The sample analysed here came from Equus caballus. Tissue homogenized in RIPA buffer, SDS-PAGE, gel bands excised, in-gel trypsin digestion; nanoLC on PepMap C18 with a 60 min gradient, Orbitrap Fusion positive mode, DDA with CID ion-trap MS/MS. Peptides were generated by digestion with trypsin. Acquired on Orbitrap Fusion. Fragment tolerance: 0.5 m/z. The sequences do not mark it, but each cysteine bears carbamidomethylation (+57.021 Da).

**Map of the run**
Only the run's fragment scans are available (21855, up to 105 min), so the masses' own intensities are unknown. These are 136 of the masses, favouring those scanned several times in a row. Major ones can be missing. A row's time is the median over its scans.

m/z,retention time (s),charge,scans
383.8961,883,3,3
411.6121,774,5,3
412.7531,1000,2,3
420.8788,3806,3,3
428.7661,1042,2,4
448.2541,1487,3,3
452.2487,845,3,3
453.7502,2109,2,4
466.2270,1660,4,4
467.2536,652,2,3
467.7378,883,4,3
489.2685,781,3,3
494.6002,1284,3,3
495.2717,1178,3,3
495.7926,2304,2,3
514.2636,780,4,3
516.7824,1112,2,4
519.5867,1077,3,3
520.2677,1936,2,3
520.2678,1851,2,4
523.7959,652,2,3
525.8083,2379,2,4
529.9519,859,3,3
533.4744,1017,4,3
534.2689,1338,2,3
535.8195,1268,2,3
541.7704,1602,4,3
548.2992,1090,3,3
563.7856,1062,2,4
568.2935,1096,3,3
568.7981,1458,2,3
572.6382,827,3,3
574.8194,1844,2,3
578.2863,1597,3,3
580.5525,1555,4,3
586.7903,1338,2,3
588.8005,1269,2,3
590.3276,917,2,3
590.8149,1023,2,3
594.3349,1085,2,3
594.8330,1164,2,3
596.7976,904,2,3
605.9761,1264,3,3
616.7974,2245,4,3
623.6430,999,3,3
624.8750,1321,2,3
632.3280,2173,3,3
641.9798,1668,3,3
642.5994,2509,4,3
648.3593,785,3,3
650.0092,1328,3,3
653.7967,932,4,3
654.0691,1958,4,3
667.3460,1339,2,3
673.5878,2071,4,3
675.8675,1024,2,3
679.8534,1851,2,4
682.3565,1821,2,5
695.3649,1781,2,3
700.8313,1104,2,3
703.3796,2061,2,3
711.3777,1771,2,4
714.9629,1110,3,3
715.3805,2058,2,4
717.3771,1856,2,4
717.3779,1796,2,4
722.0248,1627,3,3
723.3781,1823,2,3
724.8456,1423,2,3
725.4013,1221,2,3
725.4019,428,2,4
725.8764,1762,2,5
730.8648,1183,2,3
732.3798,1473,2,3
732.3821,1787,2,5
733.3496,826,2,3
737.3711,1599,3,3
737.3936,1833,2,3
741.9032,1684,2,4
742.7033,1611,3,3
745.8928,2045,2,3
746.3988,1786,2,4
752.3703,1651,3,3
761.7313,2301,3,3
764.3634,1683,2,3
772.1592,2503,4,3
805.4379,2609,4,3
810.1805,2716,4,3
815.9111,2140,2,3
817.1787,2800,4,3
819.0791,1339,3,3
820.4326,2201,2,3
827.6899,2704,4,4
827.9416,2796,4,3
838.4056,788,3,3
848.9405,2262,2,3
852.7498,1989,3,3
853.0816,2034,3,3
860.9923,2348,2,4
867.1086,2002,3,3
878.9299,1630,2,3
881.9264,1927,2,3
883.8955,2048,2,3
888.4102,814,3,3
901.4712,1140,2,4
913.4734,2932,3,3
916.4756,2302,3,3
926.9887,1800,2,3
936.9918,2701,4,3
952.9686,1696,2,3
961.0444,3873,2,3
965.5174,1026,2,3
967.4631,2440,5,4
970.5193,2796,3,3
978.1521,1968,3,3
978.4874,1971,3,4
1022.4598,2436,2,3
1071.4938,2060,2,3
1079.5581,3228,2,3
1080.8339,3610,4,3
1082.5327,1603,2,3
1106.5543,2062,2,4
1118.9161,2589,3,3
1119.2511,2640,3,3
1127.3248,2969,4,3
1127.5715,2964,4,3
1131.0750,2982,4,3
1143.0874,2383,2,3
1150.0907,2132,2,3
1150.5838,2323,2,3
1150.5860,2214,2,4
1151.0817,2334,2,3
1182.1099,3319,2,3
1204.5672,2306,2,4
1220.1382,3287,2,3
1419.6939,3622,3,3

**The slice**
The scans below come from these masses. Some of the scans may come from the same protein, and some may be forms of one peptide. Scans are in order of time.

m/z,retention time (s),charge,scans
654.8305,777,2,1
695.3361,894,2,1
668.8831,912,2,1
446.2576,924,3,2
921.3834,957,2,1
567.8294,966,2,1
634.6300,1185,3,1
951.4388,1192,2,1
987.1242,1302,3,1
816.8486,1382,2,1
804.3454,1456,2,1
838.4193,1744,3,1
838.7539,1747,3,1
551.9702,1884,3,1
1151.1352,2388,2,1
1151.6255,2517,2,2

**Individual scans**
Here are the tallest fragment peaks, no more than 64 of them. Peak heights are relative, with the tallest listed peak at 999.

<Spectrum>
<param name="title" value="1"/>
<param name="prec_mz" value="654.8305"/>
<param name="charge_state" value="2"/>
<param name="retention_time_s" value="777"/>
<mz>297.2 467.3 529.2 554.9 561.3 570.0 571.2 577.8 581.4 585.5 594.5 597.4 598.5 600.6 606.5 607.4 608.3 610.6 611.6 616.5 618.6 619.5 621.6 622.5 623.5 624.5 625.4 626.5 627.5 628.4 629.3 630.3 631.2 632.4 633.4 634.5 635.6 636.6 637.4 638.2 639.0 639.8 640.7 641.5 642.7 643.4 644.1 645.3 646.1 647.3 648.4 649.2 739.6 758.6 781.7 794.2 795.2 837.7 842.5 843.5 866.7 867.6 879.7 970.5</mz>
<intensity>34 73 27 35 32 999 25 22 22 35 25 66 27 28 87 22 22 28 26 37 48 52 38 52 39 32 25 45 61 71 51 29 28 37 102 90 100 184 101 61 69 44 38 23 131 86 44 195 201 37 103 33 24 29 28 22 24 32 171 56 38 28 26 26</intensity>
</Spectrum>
Putative peptide: GIPAQPSEEGPAR [90%]
From: Eukaryotic translation initiation factor 4B (EIF4B, A0A5F5PKQ6)
Assigned peaks:
mz,ion
467.3,b5
529.2,y5
570.0,y11++
633.4,b7-H2O
646.1,precursor-H2O++
842.5,y8
843.5,y8 13C
970.5,y9

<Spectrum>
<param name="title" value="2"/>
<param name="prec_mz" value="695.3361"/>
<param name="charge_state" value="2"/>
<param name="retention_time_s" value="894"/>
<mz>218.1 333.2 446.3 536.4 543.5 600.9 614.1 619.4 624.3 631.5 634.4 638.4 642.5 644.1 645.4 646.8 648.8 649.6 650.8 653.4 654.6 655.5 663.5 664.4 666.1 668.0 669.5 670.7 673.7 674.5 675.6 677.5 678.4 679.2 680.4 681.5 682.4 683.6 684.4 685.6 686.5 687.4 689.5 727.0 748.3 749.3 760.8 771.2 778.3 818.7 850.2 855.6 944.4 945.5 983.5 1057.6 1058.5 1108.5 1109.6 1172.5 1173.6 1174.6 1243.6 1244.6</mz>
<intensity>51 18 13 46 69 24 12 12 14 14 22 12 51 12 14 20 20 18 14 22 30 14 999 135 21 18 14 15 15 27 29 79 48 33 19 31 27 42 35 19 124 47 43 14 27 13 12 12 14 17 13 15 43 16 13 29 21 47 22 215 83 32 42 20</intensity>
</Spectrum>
Putative peptide: [Acetyl]-M[Oxidation]EGSREPVLDAK [99%]
From: COMM domain-containing protein 6 (A0A9L0SHJ2)
Assigned peaks:
mz,ion
218.1,y2
333.2,y3
446.3,y4
536.4,y10++
600.9,y11++
642.5,y6
686.5,precursor-H2O++
748.3,b6
749.3,b6 13C
944.4,b8
945.5,b8 13C
1057.6,b9
1058.5,b9 13C
1172.5,b10
1173.6,b10 13C
1243.6,b11
1244.6,b11 13C

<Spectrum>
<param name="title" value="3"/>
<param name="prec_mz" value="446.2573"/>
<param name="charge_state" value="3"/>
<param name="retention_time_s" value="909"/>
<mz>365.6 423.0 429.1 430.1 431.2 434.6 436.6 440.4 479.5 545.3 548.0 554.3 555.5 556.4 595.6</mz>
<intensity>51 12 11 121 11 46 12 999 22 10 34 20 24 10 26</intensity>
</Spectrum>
Putative peptide: ELHLDNNKLIK [99%]
From: Decorin (DCN, O46542)
Assigned peaks:
mz,ion
440.4,precursor-H2O+++
479.5,y8++
548.0,y9++

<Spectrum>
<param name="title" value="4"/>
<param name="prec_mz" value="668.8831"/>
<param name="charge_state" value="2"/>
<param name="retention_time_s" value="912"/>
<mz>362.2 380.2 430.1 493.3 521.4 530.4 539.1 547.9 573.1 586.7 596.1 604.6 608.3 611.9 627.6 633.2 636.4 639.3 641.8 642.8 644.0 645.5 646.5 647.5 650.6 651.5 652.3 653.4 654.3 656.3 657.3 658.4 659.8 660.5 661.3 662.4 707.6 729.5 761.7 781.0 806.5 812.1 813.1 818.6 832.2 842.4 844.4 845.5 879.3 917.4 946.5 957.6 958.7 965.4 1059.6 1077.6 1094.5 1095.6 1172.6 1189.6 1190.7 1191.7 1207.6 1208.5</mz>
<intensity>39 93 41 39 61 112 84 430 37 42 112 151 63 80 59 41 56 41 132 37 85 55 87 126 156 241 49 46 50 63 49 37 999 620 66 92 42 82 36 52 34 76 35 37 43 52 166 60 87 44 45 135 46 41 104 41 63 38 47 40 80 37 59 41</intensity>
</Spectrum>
Putative peptide: ELHLDNNKLIK [99%]
From: Decorin (DCN, O46542)
Assigned peaks:
mz,ion
362.2,b3-H2O
380.2,b3
493.3,b4
547.9,y9++
604.6,y10++
608.3,b5
659.8,precursor-H2O++
729.5,y6
844.4,y7
845.5,y7 13C
946.5,b8-H2O
957.6,y8
958.7,y8 13C
1059.6,b9-H2O
1077.6,b9
1172.6,b10-H2O
1189.6,y10-H2O
1190.7,b10
1191.7,b10 13C

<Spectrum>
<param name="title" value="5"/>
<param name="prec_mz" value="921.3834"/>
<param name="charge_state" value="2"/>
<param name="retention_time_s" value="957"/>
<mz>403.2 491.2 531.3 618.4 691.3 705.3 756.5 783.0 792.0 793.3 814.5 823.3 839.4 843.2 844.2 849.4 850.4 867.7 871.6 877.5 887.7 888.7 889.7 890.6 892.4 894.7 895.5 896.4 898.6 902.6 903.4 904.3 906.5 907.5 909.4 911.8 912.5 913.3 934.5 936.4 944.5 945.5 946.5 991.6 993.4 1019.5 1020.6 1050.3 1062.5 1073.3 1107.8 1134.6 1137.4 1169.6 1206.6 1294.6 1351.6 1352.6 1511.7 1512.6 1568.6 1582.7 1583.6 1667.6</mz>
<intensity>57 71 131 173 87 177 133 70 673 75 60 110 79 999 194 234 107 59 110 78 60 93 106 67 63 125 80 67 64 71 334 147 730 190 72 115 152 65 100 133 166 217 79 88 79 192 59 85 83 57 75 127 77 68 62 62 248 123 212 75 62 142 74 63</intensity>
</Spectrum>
Putative peptide: CVACGCDLGGSSSGAEVR [99%]
From: LIM domain 7 (LMO7, A0A3Q2H949)
Assigned peaks:
mz,ion
403.2,y3
491.2,b4
531.3,y5
618.4,y6
691.3,b6-NH3
705.3,y7
756.5,y15++
783.0,y16-H2O++
792.0,y16++
823.3,b7
849.4,y9
850.4,y9 13C
906.5,y10
907.5,y10 13C
912.5,precursor-H2O++
936.4,b8
993.4,b9
1019.5,y11
1020.6,y11 13C
1050.3,b10
1134.6,y12
1137.4,b11
1206.6,b12-H2O
1294.6,y13
1351.6,y14
1352.6,y14 13C
1511.7,y15
1512.6,y15 13C
1568.6,b16
1582.7,y16
1583.6,y16 13C
1667.6,b17

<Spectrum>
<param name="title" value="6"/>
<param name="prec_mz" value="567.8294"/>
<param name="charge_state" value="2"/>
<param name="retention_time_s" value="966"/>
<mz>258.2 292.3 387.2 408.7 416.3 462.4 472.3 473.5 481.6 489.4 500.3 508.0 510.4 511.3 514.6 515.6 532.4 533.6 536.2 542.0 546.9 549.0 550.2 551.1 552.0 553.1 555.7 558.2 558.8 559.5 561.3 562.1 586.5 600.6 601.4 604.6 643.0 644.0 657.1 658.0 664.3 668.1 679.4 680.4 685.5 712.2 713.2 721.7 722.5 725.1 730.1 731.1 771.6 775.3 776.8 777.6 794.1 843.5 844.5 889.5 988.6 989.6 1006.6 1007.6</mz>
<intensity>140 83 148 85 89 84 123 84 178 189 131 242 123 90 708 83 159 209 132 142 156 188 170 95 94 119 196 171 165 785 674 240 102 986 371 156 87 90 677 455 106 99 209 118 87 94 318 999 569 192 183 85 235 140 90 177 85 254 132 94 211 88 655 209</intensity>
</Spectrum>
Putative peptide: KYQELLNVK [99%]
From: Keratin, type II cytoskeletal 7 (KRT7, A0A5F5Q155) (or a close relative)
Assigned peaks:
mz,ion
292.3,b2
558.8,precursor-H2O++
586.5,y5
775.3,b6
843.5,y7
844.5,y7 13C
889.5,b7
988.6,b8
989.6,b8 13C
1006.6,y8
1007.6,y8 13C

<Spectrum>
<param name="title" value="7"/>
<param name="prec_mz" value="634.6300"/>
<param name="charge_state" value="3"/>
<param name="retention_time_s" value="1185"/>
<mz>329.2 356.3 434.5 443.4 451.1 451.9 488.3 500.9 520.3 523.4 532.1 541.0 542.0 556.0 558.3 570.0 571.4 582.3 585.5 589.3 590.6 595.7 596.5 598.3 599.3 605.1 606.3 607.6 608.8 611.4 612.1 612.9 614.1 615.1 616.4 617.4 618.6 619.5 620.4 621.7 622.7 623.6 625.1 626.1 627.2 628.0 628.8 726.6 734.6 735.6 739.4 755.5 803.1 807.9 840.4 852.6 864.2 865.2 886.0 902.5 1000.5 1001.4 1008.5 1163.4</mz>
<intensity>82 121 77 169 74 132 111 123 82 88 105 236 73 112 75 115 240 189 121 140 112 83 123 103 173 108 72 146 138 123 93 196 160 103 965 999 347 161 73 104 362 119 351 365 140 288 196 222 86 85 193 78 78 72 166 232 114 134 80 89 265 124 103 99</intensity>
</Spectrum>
Putative peptide: IRNNQLYCNDCYLR [99%]
From: LIM domain 7 (LMO7, A0A3Q2H949)
Assigned peaks:
mz,ion
356.3,a3
451.9,b7++
500.9,y7++
532.1,b8++
582.3,y8++
598.3,a5
611.4,y4
726.6,b11++
739.4,b6
840.4,y6
902.5,b7
1000.5,y7
1001.4,y7 13C
1163.4,y8

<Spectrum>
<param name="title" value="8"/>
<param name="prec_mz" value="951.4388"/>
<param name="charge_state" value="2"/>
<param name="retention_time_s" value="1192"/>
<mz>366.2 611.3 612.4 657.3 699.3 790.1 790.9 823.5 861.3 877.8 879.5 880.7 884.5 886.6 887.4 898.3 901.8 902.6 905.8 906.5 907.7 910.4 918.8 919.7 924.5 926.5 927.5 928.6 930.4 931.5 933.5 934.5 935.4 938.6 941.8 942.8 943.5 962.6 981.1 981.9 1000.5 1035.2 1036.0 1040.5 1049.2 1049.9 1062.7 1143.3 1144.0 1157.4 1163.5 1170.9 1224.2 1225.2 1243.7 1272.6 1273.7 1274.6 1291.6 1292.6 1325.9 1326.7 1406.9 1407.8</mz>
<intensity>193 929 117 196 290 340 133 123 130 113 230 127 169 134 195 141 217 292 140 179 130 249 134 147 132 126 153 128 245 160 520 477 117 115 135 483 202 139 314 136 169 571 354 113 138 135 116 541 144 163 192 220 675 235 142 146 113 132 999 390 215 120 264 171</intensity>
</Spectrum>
Same neutral mass as scan 7, in a different charge state and at about the same time. The peaks in common include scan 7's b7, y4, y7 and y8.
Putative peptide: IRNNQLYCNDCYLR [90%]
From: LIM domain 7 (LMO7, A0A3Q2H949)
Assigned peaks:
mz,ion
366.2,b3-H2O
611.3,y4
612.4,y4 13C
884.5,b7-H2O
902.6,b7
942.8,precursor-H2O++
1000.5,y7
1062.7,b8
1163.5,y8
1274.6,b10-NH3
1291.6,b10
1292.6,b10 13C

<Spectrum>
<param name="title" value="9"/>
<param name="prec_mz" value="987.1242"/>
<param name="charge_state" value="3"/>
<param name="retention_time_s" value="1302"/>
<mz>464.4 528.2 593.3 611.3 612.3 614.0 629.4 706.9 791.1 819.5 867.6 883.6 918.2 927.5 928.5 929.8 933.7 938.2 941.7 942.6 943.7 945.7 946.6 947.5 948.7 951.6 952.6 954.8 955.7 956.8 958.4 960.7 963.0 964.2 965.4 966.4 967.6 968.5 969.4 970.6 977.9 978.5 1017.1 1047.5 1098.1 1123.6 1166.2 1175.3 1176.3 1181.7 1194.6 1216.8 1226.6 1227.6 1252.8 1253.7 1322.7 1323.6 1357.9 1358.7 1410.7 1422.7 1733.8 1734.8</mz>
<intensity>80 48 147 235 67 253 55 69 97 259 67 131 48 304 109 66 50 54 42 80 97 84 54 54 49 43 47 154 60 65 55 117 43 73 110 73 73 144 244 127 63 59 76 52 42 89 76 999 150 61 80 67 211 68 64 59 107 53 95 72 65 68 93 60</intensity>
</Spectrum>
Putative peptide: GPP[Oxidation]GASGAPGPQGFQGPAGEP[Oxidation]GEP[Oxidation]GQTGPAGAR [35%]; something unlisted [65%]
From: Collagen type I alpha 2 chain (COL1A2, F6RTI8), if the peptide is right
Assigned peaks:
mz,ion
464.4,y10++
528.2,y6
593.3,b8-H2O
611.3,b8
614.0,y13++
629.4,y7
706.9,y15++
791.1,y17++
819.5,y18++
867.6,b20++
883.6,y19++
927.5,y10
928.5,y10 13C
943.7,b22-H2O++
952.6,b22++
1017.1,b23++
1047.5,b13
1098.1,y23++
1175.3,y25++
1194.6,b14
1226.6,y13
1227.6,y13 13C
1322.7,b15
1323.6,b15 13C
1357.9,b31++
1733.8,b20
1734.8,b20 13C

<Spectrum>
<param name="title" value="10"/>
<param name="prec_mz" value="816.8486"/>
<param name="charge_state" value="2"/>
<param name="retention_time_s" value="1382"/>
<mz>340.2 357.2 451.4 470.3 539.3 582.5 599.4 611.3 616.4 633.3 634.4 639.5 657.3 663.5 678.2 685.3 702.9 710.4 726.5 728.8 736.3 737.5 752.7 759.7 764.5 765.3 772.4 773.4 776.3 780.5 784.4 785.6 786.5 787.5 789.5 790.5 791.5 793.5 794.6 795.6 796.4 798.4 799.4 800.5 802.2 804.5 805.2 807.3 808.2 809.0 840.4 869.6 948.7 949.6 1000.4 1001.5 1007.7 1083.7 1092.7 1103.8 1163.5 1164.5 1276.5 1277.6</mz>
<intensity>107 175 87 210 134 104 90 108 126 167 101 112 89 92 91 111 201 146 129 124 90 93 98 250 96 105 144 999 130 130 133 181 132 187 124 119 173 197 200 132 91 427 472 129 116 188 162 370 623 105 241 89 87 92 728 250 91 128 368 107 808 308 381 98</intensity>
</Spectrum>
Relative to scan 8, the neutral mass is about 269.18 Da lighter. Recurring here: scan 8's y4, y7 and y8. Shifted by that mass: scan 8's b7 to 633.3 (b5 here).
Putative peptide: NNQLYCNDCYLR [99%]
From: LIM domain 7 (LMO7, A0A3Q2H949)
Assigned peaks:
mz,ion
340.2,b3-NH3
357.2,b3
451.4,y3
470.3,b4
582.5,y8++
611.3,y4
633.3,b5
702.9,y10++
726.5,y5
776.3,b6-NH3
808.2,precursor-H2O++
840.4,y6
1000.4,y7
1001.5,y7 13C
1163.5,y8
1164.5,y8 13C
1276.5,y9
1277.6,y9 13C

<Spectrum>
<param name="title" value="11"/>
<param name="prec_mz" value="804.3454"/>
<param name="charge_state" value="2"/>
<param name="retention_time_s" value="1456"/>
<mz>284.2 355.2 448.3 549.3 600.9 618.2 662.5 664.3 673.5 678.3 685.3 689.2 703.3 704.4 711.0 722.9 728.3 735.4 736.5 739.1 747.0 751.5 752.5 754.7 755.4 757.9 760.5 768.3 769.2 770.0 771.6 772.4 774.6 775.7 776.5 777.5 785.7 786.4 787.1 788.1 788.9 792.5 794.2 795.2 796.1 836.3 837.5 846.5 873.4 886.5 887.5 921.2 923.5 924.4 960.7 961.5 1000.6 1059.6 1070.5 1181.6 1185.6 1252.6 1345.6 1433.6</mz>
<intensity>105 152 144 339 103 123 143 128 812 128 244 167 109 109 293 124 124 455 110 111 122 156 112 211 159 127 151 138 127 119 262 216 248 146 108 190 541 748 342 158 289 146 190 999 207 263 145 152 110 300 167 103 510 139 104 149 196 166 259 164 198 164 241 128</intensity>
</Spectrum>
Putative peptide: VYCDFSTGETCIR [99%]
From: Collagen type I alpha 2 chain (COL1A2, F6RTI8)
Assigned peaks:
mz,ion
448.3,y3
549.3,y4
673.5,y11++
678.3,y5
685.3,b5
735.4,y6
736.5,y6 13C
795.2,precursor-H2O++
836.3,y7
837.5,y7 13C
873.4,b7
923.5,y8
924.4,y8 13C
1059.6,b9
1070.5,y9
1185.6,y10
1345.6,y11
1433.6,b12

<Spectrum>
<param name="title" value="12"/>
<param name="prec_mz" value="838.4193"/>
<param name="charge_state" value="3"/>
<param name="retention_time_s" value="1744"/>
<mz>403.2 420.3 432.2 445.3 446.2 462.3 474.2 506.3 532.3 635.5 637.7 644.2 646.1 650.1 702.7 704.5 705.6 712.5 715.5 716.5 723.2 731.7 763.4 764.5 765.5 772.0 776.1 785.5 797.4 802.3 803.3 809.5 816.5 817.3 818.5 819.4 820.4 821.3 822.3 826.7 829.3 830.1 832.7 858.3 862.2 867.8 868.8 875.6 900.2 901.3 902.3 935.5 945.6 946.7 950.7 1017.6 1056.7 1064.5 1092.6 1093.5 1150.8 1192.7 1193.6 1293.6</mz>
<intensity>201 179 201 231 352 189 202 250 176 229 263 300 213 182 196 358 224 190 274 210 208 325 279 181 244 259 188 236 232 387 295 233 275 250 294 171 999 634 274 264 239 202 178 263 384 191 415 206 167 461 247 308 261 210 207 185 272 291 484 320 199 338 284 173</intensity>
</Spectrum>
Putative peptide: SRAEAEAWYQTKFETLQAQAGK [99%]
From: Keratin, type II cytoskeletal 7 (KRT7, A0A5F5Q155) (or a close relative)
Assigned peaks:
mz,ion
403.2,y4
474.2,y5
644.2,b6
704.5,b18+++
715.5,y7 or b7
776.1,b13-H2O++
816.5,y8
832.7,precursor-H2O+++
900.2,y15++ or b15++
901.3,b8
902.3,b8 13C
935.5,y16++
945.6,y9
1064.5,b9
1092.6,y10
1093.5,y10 13C
1192.7,b10
1193.6,b10 13C
1293.6,b11

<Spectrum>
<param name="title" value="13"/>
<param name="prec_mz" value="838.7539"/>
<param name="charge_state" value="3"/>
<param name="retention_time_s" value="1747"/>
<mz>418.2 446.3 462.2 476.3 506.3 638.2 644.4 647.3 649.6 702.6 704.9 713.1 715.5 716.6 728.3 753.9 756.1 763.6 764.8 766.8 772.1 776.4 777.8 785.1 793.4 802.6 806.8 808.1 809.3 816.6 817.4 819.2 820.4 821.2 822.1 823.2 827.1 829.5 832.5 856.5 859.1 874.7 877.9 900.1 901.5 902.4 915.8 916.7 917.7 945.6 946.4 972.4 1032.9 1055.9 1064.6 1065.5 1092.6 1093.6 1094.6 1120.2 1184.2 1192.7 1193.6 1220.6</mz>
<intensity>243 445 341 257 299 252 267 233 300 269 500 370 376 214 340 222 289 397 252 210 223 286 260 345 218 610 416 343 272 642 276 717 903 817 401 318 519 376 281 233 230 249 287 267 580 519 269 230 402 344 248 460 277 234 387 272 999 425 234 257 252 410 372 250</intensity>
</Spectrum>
Putative peptide: SRAEAEAWYQTKFETLQAQAGK selected as M+1 [99%]
From: Keratin, type II cytoskeletal 7 (KRT7, A0A5F5Q155) (or a close relative)
Assigned peaks:
mz,ion
644.4,b6
647.3,b11++
702.6,b12-H2O++
715.5,y7
716.6,y7 13C
785.1,b13++
806.8,y14++
816.6,y8
817.4,y8 13C
832.5,precursor-H2O+++
900.1,y15++ or b15++
901.5,b8
945.6,y9
946.4,y9 13C
1064.6,b9
1065.5,b9 13C
1092.6,y10
1093.6,y10 13C
1120.2,b19++
1184.2,b21++
1192.7,b10
1193.6,b10 13C
1220.6,y11

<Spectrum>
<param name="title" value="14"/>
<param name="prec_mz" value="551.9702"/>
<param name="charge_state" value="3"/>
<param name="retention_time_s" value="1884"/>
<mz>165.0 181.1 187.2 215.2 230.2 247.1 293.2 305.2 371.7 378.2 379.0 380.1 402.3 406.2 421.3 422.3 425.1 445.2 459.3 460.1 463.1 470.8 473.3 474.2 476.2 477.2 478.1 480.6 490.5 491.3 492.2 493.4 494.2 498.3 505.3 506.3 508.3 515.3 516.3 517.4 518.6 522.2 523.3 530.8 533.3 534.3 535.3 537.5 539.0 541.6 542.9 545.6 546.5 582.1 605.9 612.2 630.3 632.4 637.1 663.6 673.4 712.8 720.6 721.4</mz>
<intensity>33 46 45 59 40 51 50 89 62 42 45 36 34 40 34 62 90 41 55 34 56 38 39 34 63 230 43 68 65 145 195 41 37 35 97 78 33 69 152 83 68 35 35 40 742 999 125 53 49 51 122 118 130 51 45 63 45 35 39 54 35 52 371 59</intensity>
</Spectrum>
Putative peptide: TLNDKFASFIDKVR [99%]
From: Keratin, type II cytoskeletal 7 (KRT7, A0A5F5Q155) (or a close relative)
Assigned peaks:
mz,ion
187.2,a2
215.2,b2
402.3,y3
533.3,y9-NH3++ or y9-H2O++
630.3,y5
720.6,y12++

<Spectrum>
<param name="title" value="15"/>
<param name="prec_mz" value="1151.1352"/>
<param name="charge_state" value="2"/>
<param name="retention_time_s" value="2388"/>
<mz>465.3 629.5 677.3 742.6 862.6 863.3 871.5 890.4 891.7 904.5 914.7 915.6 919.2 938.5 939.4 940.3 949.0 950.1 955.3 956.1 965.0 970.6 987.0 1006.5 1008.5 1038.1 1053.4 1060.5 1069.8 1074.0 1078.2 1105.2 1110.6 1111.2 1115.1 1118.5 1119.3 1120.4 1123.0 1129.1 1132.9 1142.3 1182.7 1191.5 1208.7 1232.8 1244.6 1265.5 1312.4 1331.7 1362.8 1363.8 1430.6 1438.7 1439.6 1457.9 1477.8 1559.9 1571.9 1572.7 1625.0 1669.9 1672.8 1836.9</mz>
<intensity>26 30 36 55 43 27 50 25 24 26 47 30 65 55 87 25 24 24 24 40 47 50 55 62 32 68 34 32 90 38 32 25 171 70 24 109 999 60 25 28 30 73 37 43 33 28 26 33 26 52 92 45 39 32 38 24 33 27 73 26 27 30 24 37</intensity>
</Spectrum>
Putative peptide: KAVFNGLNQM[Oxidation]IVVELGTNPLK [99%]
From: Decorin (DCN, O46542)
Assigned peaks:
mz,ion
629.5,y6
742.6,y7
871.5,y8
970.6,y9
1069.8,y10
1119.3,b10
1120.4,b10 13C
1142.3,precursor-H2O++
1182.7,y11
1232.8,b11
1331.7,b12
1430.6,b13
1457.9,y13
1559.9,b14
1571.9,y14
1672.8,b15

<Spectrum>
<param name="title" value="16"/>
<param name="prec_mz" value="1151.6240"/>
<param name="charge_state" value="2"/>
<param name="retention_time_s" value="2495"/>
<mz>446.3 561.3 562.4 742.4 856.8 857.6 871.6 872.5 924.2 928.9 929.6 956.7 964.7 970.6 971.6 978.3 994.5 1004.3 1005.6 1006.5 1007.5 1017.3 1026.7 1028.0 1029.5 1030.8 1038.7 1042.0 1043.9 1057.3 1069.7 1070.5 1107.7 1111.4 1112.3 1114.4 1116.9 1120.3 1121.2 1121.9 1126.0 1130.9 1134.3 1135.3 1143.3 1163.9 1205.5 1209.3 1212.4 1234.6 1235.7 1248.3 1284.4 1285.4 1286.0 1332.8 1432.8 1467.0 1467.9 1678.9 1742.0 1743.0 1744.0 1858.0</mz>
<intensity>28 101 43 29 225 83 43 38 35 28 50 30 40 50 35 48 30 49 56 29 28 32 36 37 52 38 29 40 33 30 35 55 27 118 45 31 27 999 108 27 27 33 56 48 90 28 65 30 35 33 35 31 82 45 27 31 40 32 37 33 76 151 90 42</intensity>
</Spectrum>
Putative peptide: KAVFN[Deamidated]GLNQM[Oxidation]IVVELGTNPLK [30%]; something unlisted [70%]
From: Decorin (DCN, O46542), if the peptide is right
Assigned peaks:
mz,ion
446.3,b4
561.3,b5
562.4,b5 13C
742.4,y7
871.6,y8
970.6,y9
971.6,y9 13C
1069.7,y10
1332.8,b12
1742.0,y16

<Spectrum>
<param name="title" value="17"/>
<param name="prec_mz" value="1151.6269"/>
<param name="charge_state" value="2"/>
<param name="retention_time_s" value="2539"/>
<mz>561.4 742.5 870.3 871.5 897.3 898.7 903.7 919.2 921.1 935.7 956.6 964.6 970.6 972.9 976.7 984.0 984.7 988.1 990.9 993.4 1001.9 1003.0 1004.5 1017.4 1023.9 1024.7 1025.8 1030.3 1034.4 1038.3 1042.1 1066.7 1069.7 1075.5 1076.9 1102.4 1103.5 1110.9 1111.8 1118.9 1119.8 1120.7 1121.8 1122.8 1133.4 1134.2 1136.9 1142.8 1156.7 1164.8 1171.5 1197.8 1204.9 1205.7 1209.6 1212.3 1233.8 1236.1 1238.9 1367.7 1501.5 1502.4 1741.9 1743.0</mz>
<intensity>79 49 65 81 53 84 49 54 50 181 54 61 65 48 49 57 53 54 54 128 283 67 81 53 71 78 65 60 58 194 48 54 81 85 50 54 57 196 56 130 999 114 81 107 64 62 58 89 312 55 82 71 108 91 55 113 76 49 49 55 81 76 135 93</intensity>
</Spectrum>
Relative to scan 15, this peptide measures about 0.98 Da heavier. Shared peaks include scan 15's y7, y8, y9 and y10.
Putative peptide: KAVFN[Deamidated]GLNQM[Oxidation]IVVELGTNPLK [70%]; something unlisted [30%]
From: Decorin (DCN, O46542), if the peptide is right
Assigned peaks:
mz,ion
561.4,b5
742.5,y7
871.5,y8
956.6,b9-NH3
970.6,y9
1069.7,y10
1103.5,b10-NH3
1142.8,precursor-H2O++
1164.8,y11-H2O
1233.8,b11
1741.9,y16
1743.0,y16 13C

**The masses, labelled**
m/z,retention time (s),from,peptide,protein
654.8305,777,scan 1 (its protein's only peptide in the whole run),GIPAQPSEEGPAR,EIF4B (rests on one peptide)
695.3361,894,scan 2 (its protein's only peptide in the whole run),[Acetyl]-M[Oxidation]EGSREPVLDAK,COMM domain-containing protein 6 (A0A9L0SHJ2) (rests on one peptide)
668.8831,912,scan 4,ELHLDNNKLIK,DCN
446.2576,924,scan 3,ELHLDNNKLIK,DCN
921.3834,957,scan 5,CVACGCDLGGSSSGAEVR,LMO7
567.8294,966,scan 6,KYQELLNVK,KRT7 (or a close relative)
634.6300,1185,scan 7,IRNNQLYCNDCYLR,LMO7
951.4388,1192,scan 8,IRNNQLYCNDCYLR,LMO7
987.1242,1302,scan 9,GPP[Oxidation]GASGAPGPQGFQGPAGEP[Oxidation]GEP[Oxidation]GQTGPAGAR (only a guess),"COL1A2, if the peptide is right"
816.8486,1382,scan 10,NNQLYCNDCYLR,LMO7
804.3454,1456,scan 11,VYCDFSTGETCIR,COL1A2
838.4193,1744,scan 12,SRAEAEAWYQTKFETLQAQAGK,KRT7 (or a close relative)
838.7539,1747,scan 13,SRAEAEAWYQTKFETLQAQAGK selected as M+1,KRT7 (or a close relative)
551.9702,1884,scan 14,TLNDKFASFIDKVR,KRT7 (or a close relative)
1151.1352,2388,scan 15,KAVFNGLNQM[Oxidation]IVVELGTNPLK,DCN
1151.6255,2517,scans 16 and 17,KAVFN[Deamidated]GLNQM[Oxidation]IVVELGTNPLK (uncertain),"DCN, if the peptide is right"

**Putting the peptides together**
- Scans 3, 4 and 15: 2 peptides of Decorin (DCN, O46542). These scans cover residues 168-188 and 274-284 of its 360 residues. Scans 16 and 17 may belong here too.
- Scans 5, 7, 8 and 10: 3 peptides of LIM domain 7 (LMO7, A0A3Q2H949). These scans cover residues 1680-1711 of its 1720 residues.
- Scans 6, 12, 13 and 14: 3 peptides of Keratin, type II cytoskeletal 7 (KRT7, A0A5F5Q155). These scans cover residues 97-110, 275-296 and 374-382 of its 504 residues.